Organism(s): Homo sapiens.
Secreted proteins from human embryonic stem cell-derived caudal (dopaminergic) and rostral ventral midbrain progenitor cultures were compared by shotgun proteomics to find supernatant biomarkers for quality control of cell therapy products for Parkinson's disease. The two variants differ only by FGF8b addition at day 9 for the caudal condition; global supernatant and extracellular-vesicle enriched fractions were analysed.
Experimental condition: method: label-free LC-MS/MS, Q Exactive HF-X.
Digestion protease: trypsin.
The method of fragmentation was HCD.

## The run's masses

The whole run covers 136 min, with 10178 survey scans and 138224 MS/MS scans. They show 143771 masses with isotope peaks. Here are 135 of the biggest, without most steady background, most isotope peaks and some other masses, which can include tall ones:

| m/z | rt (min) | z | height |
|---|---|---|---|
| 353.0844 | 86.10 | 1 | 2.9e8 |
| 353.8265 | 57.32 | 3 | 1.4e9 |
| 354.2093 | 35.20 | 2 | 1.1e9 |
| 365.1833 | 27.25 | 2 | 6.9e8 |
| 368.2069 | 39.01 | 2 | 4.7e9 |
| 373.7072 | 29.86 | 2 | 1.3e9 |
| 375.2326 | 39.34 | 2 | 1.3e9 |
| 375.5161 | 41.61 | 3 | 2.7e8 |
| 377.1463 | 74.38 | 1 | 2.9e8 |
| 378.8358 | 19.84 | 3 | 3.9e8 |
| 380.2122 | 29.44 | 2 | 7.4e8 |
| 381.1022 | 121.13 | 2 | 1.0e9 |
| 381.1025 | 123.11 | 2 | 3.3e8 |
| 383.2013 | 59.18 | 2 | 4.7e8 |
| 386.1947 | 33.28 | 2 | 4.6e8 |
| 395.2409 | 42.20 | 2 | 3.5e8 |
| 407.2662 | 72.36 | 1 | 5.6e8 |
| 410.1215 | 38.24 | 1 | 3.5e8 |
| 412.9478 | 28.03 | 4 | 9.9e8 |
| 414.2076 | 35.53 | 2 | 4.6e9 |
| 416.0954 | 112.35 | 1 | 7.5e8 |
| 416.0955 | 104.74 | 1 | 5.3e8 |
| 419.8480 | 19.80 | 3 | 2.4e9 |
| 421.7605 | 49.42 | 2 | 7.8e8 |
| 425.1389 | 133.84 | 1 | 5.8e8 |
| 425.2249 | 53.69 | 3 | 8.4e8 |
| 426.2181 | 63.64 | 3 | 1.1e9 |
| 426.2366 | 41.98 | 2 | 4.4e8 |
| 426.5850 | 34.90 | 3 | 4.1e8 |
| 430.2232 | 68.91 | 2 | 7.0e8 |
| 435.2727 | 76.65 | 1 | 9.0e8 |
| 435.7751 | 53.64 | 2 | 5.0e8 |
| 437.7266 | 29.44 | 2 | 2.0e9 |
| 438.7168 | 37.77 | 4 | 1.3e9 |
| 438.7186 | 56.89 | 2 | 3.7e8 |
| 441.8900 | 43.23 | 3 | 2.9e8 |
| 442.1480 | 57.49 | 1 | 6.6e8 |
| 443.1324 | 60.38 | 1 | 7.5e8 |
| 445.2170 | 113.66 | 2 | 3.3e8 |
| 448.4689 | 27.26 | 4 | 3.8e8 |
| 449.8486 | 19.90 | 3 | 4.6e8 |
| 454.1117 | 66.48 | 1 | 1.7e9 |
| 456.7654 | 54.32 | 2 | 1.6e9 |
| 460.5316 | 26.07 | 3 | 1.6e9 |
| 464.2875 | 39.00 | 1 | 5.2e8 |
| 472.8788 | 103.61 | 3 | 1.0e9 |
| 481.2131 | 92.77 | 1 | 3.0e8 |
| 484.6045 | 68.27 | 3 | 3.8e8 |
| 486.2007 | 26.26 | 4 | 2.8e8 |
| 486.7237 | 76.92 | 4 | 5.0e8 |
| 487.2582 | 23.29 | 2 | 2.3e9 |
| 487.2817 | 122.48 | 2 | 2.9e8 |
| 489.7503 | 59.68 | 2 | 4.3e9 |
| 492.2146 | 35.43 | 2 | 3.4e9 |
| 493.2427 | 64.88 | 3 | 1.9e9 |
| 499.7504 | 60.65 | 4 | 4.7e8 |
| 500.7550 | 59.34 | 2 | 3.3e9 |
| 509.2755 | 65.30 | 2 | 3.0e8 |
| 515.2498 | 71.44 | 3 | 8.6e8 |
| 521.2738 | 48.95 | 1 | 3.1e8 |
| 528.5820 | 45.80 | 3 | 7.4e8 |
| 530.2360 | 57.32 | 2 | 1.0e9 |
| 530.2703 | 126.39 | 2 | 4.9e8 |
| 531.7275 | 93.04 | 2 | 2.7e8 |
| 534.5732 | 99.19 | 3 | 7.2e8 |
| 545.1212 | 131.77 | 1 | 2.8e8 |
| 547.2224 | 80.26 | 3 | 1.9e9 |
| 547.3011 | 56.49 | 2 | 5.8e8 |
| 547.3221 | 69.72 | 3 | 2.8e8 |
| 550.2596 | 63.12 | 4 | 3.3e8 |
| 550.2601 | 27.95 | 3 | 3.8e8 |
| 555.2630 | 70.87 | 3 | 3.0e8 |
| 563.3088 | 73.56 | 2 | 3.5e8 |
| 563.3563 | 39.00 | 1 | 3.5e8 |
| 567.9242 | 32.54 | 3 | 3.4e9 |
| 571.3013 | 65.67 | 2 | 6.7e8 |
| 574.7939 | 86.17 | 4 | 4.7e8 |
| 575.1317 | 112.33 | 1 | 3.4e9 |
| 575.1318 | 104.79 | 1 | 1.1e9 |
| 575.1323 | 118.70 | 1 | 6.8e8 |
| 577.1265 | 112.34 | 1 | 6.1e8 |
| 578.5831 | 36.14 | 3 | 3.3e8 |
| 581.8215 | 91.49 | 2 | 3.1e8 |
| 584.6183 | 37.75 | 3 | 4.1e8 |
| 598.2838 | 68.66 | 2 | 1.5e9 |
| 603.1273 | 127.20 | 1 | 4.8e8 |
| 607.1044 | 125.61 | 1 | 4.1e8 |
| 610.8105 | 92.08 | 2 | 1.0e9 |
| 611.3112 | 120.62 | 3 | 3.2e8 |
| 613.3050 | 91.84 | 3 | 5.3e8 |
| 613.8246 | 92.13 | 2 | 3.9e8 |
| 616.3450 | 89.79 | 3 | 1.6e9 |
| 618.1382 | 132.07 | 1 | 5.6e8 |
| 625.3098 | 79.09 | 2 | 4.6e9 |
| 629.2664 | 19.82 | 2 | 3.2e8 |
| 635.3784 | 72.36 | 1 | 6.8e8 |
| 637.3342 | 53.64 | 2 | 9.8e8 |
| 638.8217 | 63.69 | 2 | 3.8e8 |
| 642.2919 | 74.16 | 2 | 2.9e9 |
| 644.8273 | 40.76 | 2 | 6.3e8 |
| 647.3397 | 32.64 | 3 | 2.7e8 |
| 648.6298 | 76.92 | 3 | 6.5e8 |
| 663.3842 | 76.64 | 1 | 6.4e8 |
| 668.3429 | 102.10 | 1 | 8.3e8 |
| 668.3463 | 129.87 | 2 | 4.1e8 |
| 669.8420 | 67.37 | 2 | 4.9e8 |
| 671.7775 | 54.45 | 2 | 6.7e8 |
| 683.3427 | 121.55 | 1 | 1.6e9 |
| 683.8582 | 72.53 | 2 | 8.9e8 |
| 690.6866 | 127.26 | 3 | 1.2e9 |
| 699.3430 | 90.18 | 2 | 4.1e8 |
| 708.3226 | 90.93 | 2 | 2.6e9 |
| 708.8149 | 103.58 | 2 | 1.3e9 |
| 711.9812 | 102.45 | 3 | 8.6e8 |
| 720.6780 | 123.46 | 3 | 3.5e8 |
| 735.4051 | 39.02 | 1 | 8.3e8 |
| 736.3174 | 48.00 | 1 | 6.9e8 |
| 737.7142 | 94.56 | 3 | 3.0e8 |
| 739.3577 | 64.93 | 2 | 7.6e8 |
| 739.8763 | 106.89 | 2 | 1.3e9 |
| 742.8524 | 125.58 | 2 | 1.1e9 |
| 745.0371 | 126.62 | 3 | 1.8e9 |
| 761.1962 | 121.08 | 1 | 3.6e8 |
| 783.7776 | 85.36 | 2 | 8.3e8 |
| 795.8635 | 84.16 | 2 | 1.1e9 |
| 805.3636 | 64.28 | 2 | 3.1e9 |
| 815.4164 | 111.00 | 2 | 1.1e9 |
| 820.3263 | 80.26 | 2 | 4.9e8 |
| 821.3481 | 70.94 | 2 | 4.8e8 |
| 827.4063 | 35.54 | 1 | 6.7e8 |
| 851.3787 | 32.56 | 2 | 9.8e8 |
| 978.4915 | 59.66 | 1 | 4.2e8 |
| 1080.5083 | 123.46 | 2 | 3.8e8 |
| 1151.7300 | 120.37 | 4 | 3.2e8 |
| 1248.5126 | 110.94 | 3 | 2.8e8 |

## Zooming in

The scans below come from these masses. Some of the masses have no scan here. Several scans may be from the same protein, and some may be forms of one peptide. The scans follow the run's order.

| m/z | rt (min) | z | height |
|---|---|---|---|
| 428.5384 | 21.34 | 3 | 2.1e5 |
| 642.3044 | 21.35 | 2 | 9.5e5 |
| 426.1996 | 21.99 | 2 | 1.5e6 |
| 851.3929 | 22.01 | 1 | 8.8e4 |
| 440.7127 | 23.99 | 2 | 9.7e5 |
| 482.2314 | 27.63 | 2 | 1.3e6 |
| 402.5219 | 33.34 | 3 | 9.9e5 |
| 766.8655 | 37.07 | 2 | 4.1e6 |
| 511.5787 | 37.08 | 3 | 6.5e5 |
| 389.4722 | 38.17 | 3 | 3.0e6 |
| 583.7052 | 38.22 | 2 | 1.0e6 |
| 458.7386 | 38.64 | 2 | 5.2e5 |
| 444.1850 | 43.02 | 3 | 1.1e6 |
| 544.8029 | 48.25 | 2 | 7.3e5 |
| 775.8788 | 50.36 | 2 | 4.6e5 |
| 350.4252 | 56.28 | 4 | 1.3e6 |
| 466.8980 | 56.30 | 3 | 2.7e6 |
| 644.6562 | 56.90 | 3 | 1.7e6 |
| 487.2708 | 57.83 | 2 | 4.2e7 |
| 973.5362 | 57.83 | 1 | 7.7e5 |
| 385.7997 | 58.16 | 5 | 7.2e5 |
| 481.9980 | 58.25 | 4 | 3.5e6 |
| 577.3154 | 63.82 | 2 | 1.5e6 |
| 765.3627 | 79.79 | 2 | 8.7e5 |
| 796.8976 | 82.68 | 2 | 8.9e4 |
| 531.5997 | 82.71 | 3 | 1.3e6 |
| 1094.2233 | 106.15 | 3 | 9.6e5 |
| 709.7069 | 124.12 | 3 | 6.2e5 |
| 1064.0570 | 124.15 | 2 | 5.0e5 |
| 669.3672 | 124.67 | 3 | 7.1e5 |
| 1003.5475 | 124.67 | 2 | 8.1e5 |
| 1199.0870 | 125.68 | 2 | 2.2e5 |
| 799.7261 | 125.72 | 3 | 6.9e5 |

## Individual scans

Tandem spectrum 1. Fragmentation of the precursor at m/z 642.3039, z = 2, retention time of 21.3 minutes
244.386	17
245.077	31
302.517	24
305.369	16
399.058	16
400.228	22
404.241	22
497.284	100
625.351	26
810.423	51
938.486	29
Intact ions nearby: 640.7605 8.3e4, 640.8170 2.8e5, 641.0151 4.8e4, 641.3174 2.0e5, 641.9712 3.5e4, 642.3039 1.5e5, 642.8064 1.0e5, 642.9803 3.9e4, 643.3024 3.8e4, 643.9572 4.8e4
Identified fragments: 400.228 (y3), 497.284 (y4), 625.351 (y5), 810.423 (y7), 938.486 (y8), 245.077 (b2)
Assignment: DETQGQQPPQR
Confidence: 0.99
Protein: Y-box-binding protein 1 (YBX1, P67809)

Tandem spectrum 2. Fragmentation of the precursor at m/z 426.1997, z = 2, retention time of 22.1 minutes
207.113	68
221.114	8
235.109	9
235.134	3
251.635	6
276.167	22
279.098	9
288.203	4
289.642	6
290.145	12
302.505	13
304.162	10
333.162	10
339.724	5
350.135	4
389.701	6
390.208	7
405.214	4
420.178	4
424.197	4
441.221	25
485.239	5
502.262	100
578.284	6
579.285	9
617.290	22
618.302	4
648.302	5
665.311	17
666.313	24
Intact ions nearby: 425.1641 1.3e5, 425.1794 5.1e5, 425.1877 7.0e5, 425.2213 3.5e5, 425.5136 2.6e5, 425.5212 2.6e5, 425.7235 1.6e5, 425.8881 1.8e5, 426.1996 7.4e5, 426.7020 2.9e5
Identified fragments: 276.167 (y2), 405.214 (y3), 502.262 (y4), 251.635 (y4^2), 617.290 (y5), 235.109 (b2), 350.135 (b3), 485.239 (y4-NH3), 207.113 (a2), 279.098 (internal YD)
Assignment: AYDPETR
Confidence: 0.98
Protein: Desmocollin-2 (DSC2, Q02487) (or a close relative)

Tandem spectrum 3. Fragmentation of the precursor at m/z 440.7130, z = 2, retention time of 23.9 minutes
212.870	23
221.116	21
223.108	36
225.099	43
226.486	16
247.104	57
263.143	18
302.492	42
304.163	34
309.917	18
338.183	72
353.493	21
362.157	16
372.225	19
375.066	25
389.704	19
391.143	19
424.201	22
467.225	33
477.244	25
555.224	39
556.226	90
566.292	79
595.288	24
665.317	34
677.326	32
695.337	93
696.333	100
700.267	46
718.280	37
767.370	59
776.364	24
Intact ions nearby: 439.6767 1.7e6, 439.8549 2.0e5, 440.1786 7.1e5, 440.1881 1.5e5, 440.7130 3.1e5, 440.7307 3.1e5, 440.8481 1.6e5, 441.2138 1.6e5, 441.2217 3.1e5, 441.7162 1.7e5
Identified fragments: 338.183 (y2), 467.225 (y3), 566.292 (y4), 695.337 (y5), 677.326 (y5-H2O)
Assignment: NAEVEYR
Confidence: 0.95
Protein: Cadherin-10 (CDH10, Q9Y6N8)

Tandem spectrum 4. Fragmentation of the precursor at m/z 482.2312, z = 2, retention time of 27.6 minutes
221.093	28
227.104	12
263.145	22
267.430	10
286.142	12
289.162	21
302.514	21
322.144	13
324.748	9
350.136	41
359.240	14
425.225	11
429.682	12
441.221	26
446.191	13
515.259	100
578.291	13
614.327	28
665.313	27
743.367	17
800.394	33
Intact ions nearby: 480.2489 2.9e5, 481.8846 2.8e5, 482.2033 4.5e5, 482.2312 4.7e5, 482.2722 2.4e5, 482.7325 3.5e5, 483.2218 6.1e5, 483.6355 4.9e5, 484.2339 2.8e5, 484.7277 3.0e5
Identified fragments: 515.259 (y5), 614.327 (y6), 743.367 (y7), 221.093 (b2), 350.136 (b3), 322.144 (a3)
Assignment: GYEVAPDGR
Confidence: 0.65
Lower-ranked matches: something unlisted (0.35)
Protein: Fibrillin-1 (FBN1, P35555), if the peptide is right

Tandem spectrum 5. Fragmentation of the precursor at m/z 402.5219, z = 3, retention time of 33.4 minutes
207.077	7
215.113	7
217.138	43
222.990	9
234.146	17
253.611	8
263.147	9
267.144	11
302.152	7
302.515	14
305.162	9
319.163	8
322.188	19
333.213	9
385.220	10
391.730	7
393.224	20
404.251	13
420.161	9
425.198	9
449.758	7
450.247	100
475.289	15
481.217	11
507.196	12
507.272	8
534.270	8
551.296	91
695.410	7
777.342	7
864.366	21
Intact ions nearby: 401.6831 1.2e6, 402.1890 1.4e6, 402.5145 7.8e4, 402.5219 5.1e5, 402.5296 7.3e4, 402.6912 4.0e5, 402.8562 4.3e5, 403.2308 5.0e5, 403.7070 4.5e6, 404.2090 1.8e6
Identified fragments: 777.342 (y6), 864.366 (y7), 481.217 (y8^2), 217.138 (a2)
Assignment: MIPSLC(cys)THGK
Confidence: 0.35
Lower-ranked matches: something unlisted (0.65)
Protein: Fibrillin-1 (FBN1, P35555), if the peptide is right

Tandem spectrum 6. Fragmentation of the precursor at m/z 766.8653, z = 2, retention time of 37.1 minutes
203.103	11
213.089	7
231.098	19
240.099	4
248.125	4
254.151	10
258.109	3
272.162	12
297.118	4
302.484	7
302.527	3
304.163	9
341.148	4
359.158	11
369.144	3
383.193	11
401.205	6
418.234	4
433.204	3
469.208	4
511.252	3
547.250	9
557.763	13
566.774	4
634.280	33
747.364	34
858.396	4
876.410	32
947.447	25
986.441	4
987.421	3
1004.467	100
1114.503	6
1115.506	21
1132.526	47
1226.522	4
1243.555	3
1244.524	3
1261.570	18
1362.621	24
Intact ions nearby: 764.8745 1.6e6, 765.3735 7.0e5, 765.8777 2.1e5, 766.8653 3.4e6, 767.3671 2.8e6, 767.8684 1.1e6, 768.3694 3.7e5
Identified fragments: 304.163 (y2), 433.204 (y3), 547.250 (y4), 634.280 (y5), 747.364 (y6), 876.410 (y7), 947.447 (y8), 1004.467 (y9), 1132.526 (y10), 566.774 (y10^2), 1261.570 (y11), 1362.621 (y12), 272.162 (b3), 401.205 (b4), 858.396 (y7-H2O), 1115.506 (y10-NH3), 557.763 (y10-H2O^2), 1243.555 (y11-H2O), 254.151 (b3-H2O), 383.193 (b4-H2O), 511.252 (b5-H2O), 203.103 (internal TE-CO), 213.089 (internal TE-H2O), 231.098 (internal TE), 240.099 (internal EQ-H2O), 258.109 (internal EQ), 341.148 (internal TEQ-H2O), 359.158 (internal TEQ)
Assignment: AVTEQGAELSNEER
Confidence: 0.99
Protein: 14-3-3 protein theta (YWHAQ, P27348)

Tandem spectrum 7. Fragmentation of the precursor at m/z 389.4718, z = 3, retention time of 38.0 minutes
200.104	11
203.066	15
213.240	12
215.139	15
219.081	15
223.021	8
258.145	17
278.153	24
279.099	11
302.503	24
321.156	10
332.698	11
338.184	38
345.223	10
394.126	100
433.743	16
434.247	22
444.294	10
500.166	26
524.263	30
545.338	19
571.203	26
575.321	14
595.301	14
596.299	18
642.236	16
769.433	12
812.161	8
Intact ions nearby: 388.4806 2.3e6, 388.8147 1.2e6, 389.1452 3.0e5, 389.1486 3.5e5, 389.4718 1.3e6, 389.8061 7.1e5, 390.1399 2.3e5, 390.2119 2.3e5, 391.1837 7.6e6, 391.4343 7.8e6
Identified fragments: 278.153 (y2), 500.166 (y3), 571.203 (y4), 642.236 (y5), 279.099 (b2), 394.126 (b3)
Assignment: YDDMAAC(cys)MK
Confidence: 0.90
Protein: 14-3-3 protein zeta/delta (YWHAZ, P63104)

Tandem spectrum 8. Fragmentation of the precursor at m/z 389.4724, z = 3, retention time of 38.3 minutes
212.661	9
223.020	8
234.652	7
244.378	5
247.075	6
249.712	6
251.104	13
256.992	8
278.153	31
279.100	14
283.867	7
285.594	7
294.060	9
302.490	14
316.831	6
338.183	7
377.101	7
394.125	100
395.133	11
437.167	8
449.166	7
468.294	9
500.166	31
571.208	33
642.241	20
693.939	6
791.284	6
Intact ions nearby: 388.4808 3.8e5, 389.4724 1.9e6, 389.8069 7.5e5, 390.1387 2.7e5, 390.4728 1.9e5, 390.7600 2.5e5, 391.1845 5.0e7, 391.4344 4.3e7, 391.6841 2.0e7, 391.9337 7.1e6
The same precursor as scan 7 and at about the same time. The peaks in common include scan 7's b2, b3, y2, y3, y4 and y5.
Identified fragments: 278.153 (y2), 500.166 (y3), 571.208 (y4), 642.241 (y5), 279.100 (b2), 394.125 (b3), 251.104 (a2), 247.075 (internal DM), 294.060 (internal AC(cys))
Assignment: YDDMAAC(cys)MK
Confidence: 0.90
Protein: 14-3-3 protein zeta/delta (YWHAZ, P63104)

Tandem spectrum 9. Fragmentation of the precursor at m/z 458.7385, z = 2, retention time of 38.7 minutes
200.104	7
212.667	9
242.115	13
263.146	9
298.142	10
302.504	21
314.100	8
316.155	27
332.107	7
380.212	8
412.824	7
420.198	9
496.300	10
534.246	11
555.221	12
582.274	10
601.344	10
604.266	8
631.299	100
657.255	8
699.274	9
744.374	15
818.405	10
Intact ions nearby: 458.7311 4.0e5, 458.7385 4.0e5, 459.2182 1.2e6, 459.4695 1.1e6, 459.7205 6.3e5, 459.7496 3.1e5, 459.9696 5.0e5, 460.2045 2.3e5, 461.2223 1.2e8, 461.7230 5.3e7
Identified fragments: 420.198 (y3), 534.246 (y4), 631.299 (y5), 316.155 (y5^2), 744.374 (y6)
Assignment: TALPNMNR
Confidence: 0.99
Protein: Cadherin-10 (CDH10, Q9Y6N8)

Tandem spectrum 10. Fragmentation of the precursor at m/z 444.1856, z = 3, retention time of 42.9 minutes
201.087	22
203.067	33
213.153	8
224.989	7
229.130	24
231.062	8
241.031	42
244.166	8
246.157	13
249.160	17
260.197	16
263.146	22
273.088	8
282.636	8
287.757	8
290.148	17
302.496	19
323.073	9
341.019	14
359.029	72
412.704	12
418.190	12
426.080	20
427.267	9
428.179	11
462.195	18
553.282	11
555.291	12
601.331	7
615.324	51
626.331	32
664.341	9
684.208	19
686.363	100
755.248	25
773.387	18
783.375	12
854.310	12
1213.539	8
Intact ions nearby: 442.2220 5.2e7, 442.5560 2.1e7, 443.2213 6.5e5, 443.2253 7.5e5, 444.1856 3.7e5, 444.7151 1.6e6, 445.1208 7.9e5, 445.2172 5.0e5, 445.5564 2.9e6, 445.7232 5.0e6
Identified fragments: 290.148 (y2), 462.195 (y4), 684.208 (y5), 755.248 (y6), 854.310 (y7), 249.160 (a2)
Assignment: YLAEVAC(cys)GDDR
Confidence: 0.40
Lower-ranked matches: something unlisted (0.60)
Protein: 14-3-3 protein theta (YWHAQ, P27348), if the peptide is right

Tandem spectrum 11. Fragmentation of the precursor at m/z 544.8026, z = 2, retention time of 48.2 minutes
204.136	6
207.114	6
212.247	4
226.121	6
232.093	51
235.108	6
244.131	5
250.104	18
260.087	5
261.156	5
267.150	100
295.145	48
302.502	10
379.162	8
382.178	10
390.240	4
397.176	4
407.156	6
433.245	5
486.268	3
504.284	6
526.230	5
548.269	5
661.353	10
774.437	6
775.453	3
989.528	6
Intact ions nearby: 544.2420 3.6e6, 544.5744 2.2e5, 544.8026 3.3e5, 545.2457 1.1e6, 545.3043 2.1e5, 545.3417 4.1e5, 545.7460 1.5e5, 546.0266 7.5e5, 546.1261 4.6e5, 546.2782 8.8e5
Identified fragments: 261.156 (y2), 433.245 (y4), 548.269 (y5), 661.353 (y6), 774.437 (y7), 989.528 (y10), 244.131 (b3), 226.121 (b3-H2O)
Assignment: VGSALLDTANK
Confidence: 0.90
Protein: Cadherin EGF LAG seven-pass G-type receptor 2 (CELSR2, Q9HCU4)

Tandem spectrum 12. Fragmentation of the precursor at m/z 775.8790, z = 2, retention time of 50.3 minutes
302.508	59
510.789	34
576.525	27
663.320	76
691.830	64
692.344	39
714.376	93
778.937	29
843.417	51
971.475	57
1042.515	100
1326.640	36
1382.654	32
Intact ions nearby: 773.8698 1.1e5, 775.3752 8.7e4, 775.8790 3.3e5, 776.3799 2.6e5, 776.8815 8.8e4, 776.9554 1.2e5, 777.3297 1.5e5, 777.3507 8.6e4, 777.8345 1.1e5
Identified fragments: 714.376 (y6), 843.417 (y7), 971.475 (y8), 1042.515 (y9), 663.320 (y12^2), 1382.654 (y13), 691.830 (y13^2)
Assignment: PAGPGEAQEPEELAR
Confidence: 0.90
Protein: Cadherin EGF LAG seven-pass G-type receptor 2 (CELSR2, Q9HCU4)

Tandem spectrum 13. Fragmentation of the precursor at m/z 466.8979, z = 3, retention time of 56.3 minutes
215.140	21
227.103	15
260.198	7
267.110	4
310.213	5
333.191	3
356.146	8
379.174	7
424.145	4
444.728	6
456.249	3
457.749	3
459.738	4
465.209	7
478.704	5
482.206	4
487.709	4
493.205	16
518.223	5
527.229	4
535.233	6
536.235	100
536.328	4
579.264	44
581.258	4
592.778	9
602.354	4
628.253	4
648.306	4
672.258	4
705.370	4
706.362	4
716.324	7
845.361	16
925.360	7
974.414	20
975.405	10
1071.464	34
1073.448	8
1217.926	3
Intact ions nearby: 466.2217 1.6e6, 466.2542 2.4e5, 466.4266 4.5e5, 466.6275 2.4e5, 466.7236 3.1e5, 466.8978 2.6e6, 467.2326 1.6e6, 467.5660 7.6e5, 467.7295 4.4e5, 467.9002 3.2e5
Identified fragments: 260.198 (y2), 579.264 (y4), 716.324 (y5), 845.361 (y6), 974.414 (y7), 487.709 (y7^2), 1071.464 (y8), 536.235 (y8^2), 592.778 (y9^2), 215.140 (b2), 478.704 (y7-H2O^2), 527.229 (y8-H2O^2), 310.213 (b3-H2O), 227.103 (internal PE), 267.110 (internal EH), 356.146 (internal PEE), 493.205 (internal PEEH)
Assignment: LTLPEEHPC(cys)LK
Confidence: 0.90
Protein: Cadherin EGF LAG seven-pass G-type receptor 2 (CELSR2, Q9HCU4)

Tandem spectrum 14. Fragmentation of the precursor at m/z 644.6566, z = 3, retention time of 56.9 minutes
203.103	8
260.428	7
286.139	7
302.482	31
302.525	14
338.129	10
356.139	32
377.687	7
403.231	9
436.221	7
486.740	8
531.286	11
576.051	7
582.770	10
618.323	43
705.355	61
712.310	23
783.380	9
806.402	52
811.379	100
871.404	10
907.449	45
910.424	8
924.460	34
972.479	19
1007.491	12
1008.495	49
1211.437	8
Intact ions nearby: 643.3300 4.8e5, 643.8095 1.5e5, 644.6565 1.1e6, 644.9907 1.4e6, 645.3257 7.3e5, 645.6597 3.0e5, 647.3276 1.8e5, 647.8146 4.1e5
Identified fragments: 403.231 (y3), 531.286 (y4), 618.323 (y5), 705.355 (y6), 806.402 (y7), 907.449 (y8), 1008.495 (y9), 356.139 (b3), 712.310 (b7), 811.379 (b8), 924.460 (b9), 338.129 (b3-H2O), 1007.491 (b10-H2O), 783.380 (a8), 203.103 (internal TT)
Assignment: SMHPTTGVITTTSSQLDR
Confidence: 0.99
Protein: Desmocollin-2 (DSC2, Q02487)

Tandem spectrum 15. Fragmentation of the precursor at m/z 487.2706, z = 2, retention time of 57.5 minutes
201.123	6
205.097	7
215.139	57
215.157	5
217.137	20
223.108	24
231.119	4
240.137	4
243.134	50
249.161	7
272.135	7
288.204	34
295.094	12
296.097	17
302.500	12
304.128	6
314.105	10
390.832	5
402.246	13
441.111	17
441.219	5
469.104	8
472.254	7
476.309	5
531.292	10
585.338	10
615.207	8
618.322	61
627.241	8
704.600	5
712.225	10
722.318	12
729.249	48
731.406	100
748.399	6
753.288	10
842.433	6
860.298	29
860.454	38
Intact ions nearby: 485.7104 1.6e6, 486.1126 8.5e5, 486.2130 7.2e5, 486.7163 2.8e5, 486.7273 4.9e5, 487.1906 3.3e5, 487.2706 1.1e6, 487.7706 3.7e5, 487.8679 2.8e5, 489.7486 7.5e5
Identified fragments: 402.246 (y3), 531.292 (y4), 618.322 (y5), 731.406 (y6), 860.454 (y7), 243.134 (b2), 272.135 (y2-NH3), 842.433 (y7-H2O), 215.139 (a2), 201.123 (internal IS)
Assignment: IEISELNR
Confidence: 0.90
Protein: Keratin, type II cytoskeletal 2 epidermal (KRT2, P35908) (or a close relative), a common contaminant

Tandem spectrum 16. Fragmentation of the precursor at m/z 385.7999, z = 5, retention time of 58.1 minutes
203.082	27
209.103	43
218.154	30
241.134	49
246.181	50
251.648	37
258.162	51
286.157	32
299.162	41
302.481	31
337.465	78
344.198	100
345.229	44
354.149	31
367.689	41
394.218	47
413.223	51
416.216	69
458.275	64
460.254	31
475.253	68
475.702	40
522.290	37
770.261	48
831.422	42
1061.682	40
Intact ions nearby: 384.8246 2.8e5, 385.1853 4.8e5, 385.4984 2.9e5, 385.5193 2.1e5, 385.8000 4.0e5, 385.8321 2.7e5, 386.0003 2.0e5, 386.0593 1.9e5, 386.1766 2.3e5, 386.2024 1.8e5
Identified fragments: 345.229 (y3), 460.254 (y4), 299.162 (y5^2), 367.689 (y6^2), 831.422 (y7), 416.216 (y7^2), 522.290 (y9^2), 394.218 (y10^3), 413.223 (y11^3)
Assignment: DAGTELTGHLVPHHDGLR
Confidence: 0.90
Protein: Cadherin EGF LAG seven-pass G-type receptor 2 (CELSR2, Q9HCU4)

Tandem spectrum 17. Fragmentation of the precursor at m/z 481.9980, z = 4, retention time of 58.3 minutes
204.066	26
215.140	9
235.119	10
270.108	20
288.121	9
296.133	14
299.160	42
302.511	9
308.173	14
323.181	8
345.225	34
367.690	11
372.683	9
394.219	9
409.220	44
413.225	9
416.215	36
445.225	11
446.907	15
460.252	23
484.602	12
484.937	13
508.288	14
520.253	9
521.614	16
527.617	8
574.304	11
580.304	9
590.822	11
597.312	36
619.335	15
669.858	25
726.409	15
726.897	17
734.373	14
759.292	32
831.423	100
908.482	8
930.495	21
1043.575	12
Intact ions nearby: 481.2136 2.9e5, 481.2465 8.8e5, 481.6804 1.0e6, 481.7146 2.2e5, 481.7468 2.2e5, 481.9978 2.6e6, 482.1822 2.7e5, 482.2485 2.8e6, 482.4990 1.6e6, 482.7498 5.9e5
Same neutral mass as scan 16, in a different charge state and at about the same time. Shared peaks include that scan's y3, y4, y5^2, y6^2, y7, y7^2, y10^3 and y11^3.
Identified fragments: 345.225 (y3), 460.252 (y4), 597.312 (y5), 299.160 (y5^2), 734.373 (y6), 367.690 (y6^2), 831.423 (y7), 416.215 (y7^2), 930.495 (y8), 1043.575 (y9), 590.822 (y10^2), 394.219 (y10^3), 619.335 (y11^2), 413.225 (y11^3), 669.858 (y12^2), 446.907 (y12^3), 484.602 (y13^3), 527.617 (y14^3), 580.304 (y16^3), 215.140 (internal LT), 235.119 (internal PH), 270.108 (internal GTE-H2O), 288.121 (internal GTE), 308.173 (internal GHL), 409.220 (internal LTGH), 484.937 (y13^3 isotope)
Assignment: DAGTELTGHLVPHHDGLR
Confidence: 0.99
Protein: Cadherin EGF LAG seven-pass G-type receptor 2 (CELSR2, Q9HCU4)

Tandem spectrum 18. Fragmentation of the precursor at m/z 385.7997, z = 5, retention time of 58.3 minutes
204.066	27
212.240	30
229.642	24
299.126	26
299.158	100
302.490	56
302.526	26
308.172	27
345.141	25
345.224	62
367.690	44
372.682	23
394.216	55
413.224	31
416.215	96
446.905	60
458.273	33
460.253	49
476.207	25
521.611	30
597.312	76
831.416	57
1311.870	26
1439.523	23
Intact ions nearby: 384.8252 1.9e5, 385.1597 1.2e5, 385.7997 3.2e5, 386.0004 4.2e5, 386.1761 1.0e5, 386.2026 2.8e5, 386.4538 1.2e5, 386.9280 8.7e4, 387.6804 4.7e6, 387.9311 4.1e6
Same neutral mass as scan 17, in a different charge state and at about the same time. The peaks in common include that scan's y5, y5^2, y6^2, y7, y7^2, y10^3, y11^3 and y12^3.
Identified fragments: 345.224 (y3), 460.253 (y4), 597.312 (y5), 299.158 (y5^2), 367.690 (y6^2), 831.416 (y7), 416.215 (y7^2), 394.216 (y10^3), 413.224 (y11^3), 446.905 (y12^3), 345.141 (b4), 308.172 (internal GHL)
Assignment: DAGTELTGHLVPHHDGLR
Confidence: 0.99
Protein: Cadherin EGF LAG seven-pass G-type receptor 2 (CELSR2, Q9HCU4)

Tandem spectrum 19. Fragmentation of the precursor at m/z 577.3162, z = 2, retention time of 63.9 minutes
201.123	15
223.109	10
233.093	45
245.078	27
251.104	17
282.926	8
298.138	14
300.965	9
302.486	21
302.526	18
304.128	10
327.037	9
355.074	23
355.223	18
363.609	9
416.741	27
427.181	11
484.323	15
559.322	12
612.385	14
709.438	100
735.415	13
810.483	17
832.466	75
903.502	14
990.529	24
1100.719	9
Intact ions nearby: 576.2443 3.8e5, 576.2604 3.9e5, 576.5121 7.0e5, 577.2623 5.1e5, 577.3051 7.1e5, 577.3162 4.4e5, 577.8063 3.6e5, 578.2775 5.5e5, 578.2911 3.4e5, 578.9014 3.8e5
Identified fragments: 484.323 (y4), 612.385 (y6), 709.438 (y7), 355.223 (y7^2), 810.483 (y8), 245.078 (b2), 427.181 (b4-H2O)
Assignment: EDVTPGAPVLR
Confidence: 0.99
Protein: Cadherin EGF LAG seven-pass G-type receptor 2 (CELSR2, Q9HCU4)

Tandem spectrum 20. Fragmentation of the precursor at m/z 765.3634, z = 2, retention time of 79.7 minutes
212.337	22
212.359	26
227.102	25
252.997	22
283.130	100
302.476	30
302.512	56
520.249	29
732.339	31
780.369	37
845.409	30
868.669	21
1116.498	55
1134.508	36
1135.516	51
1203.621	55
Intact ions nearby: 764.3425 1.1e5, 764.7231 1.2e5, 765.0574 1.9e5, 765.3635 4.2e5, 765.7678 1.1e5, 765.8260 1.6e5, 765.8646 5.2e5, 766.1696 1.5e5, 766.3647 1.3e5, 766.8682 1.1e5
Identified fragments: 283.130 (y2), 520.249 (b5), 732.339 (b7), 845.409 (b8), 1134.508 (b11), 780.369 (y7-H2O), 1116.498 (b11-H2O)
Assignment: VPAHDPDISDSLTY
Confidence: 0.90
Protein: Cadherin EGF LAG seven-pass G-type receptor 2 (CELSR2, Q9HCU4)

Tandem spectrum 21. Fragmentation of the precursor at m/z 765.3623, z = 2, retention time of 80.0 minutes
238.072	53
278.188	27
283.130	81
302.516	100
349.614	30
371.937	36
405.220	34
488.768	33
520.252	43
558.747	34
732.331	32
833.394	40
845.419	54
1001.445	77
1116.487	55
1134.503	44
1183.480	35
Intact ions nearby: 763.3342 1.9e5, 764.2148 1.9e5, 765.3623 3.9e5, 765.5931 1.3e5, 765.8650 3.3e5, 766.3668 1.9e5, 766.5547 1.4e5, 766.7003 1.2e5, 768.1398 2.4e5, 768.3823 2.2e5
Same precursor as scan 20 and at about the same time. Shared peaks include scan 20's b5, b7, b8, b11 and y2.
Identified fragments: 283.130 (y2), 405.220 (b4), 520.252 (b5), 732.331 (b7), 845.419 (b8), 1134.503 (b11), 1116.487 (b11-H2O), 558.747 (b11-H2O^2)
Assignment: VPAHDPDISDSLTY
Confidence: 0.90
Protein: Cadherin EGF LAG seven-pass G-type receptor 2 (CELSR2, Q9HCU4)

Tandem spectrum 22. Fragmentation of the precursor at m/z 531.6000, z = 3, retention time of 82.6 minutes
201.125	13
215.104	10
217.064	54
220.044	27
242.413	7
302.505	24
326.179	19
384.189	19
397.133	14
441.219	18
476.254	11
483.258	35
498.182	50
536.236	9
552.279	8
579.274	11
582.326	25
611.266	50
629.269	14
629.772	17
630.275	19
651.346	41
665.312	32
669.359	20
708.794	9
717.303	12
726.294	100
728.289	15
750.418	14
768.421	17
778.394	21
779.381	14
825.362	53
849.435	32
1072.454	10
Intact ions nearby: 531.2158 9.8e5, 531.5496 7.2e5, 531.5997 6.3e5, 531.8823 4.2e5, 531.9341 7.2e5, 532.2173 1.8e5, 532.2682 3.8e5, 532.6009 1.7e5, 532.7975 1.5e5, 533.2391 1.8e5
Identified fragments: 397.133 (y2), 498.182 (y3), 611.266 (y4), 726.294 (y5), 825.362 (y6), 483.258 (b5), 582.326 (b6), 669.359 (b7), 768.421 (b8), 651.346 (b7-H2O), 750.418 (b8-H2O), 215.104 (internal VD), 384.189 (internal PTAN)
Assignment: VPTANVSVVDLTC(cys)R
Confidence: 0.85
Lower-ranked matches: something unlisted (0.15)
Protein: Glyceraldehyde-3-phosphate dehydrogenase (GAPDH, P04406)

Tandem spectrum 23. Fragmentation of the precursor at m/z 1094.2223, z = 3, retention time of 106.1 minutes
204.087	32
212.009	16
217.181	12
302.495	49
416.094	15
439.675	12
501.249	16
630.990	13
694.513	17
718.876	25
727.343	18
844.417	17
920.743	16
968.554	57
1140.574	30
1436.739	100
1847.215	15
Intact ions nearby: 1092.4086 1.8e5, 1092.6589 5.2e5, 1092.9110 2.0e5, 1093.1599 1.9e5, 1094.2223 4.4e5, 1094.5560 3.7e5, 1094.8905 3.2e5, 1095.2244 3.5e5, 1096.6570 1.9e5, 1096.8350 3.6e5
Identified fragments: 968.554 (y10), 1436.739 (y14), 718.876 (y14^2), 1140.574 (y22^2), 501.249 (internal PQFQ)
Assignment: NVNTAPQFQPPSYQATVPENQPAGTPVASLR selected as M+1
Confidence: 0.60
Lower-ranked matches: something unlisted (0.40)
Protein: Cadherin EGF LAG seven-pass G-type receptor 2 (CELSR2, Q9HCU4), if the peptide is right

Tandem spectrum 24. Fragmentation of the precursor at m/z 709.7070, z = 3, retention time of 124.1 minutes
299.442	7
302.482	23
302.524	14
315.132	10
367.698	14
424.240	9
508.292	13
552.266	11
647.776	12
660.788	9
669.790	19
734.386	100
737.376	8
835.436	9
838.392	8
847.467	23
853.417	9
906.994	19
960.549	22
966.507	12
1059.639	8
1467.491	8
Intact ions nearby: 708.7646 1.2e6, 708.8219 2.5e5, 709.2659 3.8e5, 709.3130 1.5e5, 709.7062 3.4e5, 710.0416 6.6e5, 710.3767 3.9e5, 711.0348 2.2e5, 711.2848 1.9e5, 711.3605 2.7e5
Identified fragments: 508.292 (y4), 734.386 (y6), 367.698 (y6^2), 847.467 (y7), 424.240 (y7^2), 960.549 (y8), 1059.639 (y9), 906.994 (y16^2), 315.132 (b3), 552.266 (internal PPDLE)
Assignment: GEQPPDLETTVILPESVFR
Confidence: 0.90
Protein: Cadherin EGF LAG seven-pass G-type receptor 2 (CELSR2, Q9HCU4)

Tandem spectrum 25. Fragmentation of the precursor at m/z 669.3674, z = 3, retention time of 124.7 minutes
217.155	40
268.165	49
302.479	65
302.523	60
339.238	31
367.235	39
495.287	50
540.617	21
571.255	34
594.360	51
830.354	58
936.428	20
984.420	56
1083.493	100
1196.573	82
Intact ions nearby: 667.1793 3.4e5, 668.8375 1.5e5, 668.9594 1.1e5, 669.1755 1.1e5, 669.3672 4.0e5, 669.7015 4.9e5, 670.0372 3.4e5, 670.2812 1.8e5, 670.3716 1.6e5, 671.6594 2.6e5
Identified fragments: 217.155 (y2), 830.354 (b8), 984.420 (b10), 1083.493 (b11), 1196.573 (b12), 268.165 (internal IPG), 367.235 (internal PGVI)
Assignment: KEGEEADAPGVIPGIVGAVVV
Confidence: 0.90
Protein: CD99 antigen (CD99, P14209)

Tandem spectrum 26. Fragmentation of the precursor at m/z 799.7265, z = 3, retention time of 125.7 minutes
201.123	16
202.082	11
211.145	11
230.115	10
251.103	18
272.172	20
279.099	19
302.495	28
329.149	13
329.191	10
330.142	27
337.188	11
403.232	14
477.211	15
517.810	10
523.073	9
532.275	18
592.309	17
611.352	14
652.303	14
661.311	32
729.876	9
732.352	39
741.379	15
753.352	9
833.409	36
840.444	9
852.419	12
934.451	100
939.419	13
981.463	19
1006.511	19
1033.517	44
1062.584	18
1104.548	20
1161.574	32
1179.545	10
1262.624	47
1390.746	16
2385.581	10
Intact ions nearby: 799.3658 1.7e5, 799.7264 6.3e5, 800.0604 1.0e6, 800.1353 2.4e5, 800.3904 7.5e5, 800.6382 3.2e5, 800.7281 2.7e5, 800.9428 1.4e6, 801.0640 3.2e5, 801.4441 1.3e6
Identified fragments: 403.232 (y3), 532.275 (y4), 661.311 (y5), 732.352 (y6), 833.409 (y7), 934.451 (y8), 1033.517 (y9), 1104.548 (y10), 1161.574 (y11), 1262.624 (y12), 729.876 (y14^2), 202.082 (b2), 330.142 (b3), 477.211 (b4), 939.419 (b8), 201.123 (internal SL), 230.115 (internal TGA)
Assignment: SNQFFSLDPVTGAVTTAEELDR
Confidence: 0.99
Protein: Cadherin EGF LAG seven-pass G-type receptor 2 (CELSR2, Q9HCU4)

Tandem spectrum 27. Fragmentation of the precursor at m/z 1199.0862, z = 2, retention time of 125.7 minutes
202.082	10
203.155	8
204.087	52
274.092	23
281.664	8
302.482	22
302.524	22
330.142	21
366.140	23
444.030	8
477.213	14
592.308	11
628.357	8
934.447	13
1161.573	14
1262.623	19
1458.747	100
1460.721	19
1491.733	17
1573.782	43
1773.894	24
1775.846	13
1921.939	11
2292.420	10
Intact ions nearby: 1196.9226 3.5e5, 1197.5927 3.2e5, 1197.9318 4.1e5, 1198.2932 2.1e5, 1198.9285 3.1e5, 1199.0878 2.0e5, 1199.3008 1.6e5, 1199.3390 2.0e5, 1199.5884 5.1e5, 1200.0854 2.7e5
The same neutral mass as scan 26, in a different charge state and at about the same time. Recurring here: that scan's b2, b3, b4, y8, y11 and y12.
Identified fragments: 934.447 (y8), 1161.573 (y11), 1262.623 (y12), 1458.747 (y14), 1573.782 (y15), 1773.894 (y17), 202.082 (b2), 330.142 (b3), 477.213 (b4)
Assignment: SNQFFSLDPVTGAVTTAEELDR
Confidence: 0.90
Protein: Cadherin EGF LAG seven-pass G-type receptor 2 (CELSR2, Q9HCU4)

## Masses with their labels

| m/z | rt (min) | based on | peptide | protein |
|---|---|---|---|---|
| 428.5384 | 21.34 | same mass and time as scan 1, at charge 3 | DETQGQQPPQR | YBX1 |
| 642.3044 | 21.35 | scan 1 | DETQGQQPPQR | YBX1 |
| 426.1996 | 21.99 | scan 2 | AYDPETR | DSC2 (or a close relative) |
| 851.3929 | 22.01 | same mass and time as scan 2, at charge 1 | AYDPETR | DSC2 (or a close relative) |
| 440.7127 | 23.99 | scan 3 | NAEVEYR | CDH10 |
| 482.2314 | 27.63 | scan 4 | GYEVAPDGR (uncertain) | FBN1, if the peptide is right |
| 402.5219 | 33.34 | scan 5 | MIPSLC(cys)THGK (only a guess) | FBN1, if the peptide is right |
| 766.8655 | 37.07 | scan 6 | AVTEQGAELSNEER | YWHAQ |
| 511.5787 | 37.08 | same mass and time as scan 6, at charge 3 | AVTEQGAELSNEER | YWHAQ |
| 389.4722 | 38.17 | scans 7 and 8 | YDDMAAC(cys)MK | YWHAZ |
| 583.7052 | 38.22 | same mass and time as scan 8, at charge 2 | YDDMAAC(cys)MK | YWHAZ |
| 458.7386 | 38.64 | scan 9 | TALPNMNR | CDH10 |
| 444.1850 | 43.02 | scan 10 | YLAEVAC(cys)GDDR (only a guess) | YWHAQ, if the peptide is right |
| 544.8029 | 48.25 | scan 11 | VGSALLDTANK | CELSR2 |
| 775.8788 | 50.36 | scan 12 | PAGPGEAQEPEELAR | CELSR2 |
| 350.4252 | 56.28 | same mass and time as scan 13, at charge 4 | LTLPEEHPC(cys)LK | CELSR2 |
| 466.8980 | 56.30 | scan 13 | LTLPEEHPC(cys)LK | CELSR2 |
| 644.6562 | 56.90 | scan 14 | SMHPTTGVITTTSSQLDR | DSC2 |
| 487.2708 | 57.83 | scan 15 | IEISELNR | KRT2 (or a close relative), a contaminant |
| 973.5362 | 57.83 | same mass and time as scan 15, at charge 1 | IEISELNR | KRT2 (or a close relative), a contaminant |
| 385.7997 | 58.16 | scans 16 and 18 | DAGTELTGHLVPHHDGLR | CELSR2 |
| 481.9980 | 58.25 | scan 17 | DAGTELTGHLVPHHDGLR | CELSR2 |
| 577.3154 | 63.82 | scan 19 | EDVTPGAPVLR | CELSR2 |
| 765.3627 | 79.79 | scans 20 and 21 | VPAHDPDISDSLTY | CELSR2 |
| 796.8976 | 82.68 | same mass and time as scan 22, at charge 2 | VPTANVSVVDLTC(cys)R | GAPDH |
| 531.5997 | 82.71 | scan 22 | VPTANVSVVDLTC(cys)R | GAPDH |
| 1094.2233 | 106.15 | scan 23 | NVNTAPQFQPPSYQATVPENQPAGTPVASLR selected as M+1 (uncertain) | CELSR2, if the peptide is right |
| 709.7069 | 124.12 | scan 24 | GEQPPDLETTVILPESVFR | CELSR2 |
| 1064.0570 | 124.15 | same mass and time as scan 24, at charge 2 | GEQPPDLETTVILPESVFR | CELSR2 |
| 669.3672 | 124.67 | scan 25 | KEGEEADAPGVIPGIVGAVVV | CD99 |
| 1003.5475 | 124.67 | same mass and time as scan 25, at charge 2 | KEGEEADAPGVIPGIVGAVVV | CD99 |
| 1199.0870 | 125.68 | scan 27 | SNQFFSLDPVTGAVTTAEELDR | CELSR2 |
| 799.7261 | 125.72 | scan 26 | SNQFFSLDPVTGAVTTAEELDR | CELSR2 |

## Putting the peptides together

- Scans 2 and 14: 2 peptides of Desmocollin-2 (DSC2, Q02487). These scans cover residues 296-313 and 495-501 of its 901 residues. 1 of the peptides could also come from a close relative.
- Scans 3 and 9: 2 peptides of Cadherin-10 (CDH10, Q9Y6N8). These scans cover residues 220-227 and 301-307 of its 788 residues.
- Scans 11, 12, 13, 16, 17, 18, 19, 20, 21, 24, 26 and 27: 8 peptides of Cadherin EGF LAG seven-pass G-type receptor 2 (CELSR2, Q9HCU4). These scans cover residues 74-91, 129-139, 228-249, 410-420, 1049-1062, 2111-2121, 2192-2210 and 2218-2232 of its 2923 residues. Scan 23 may belong here too.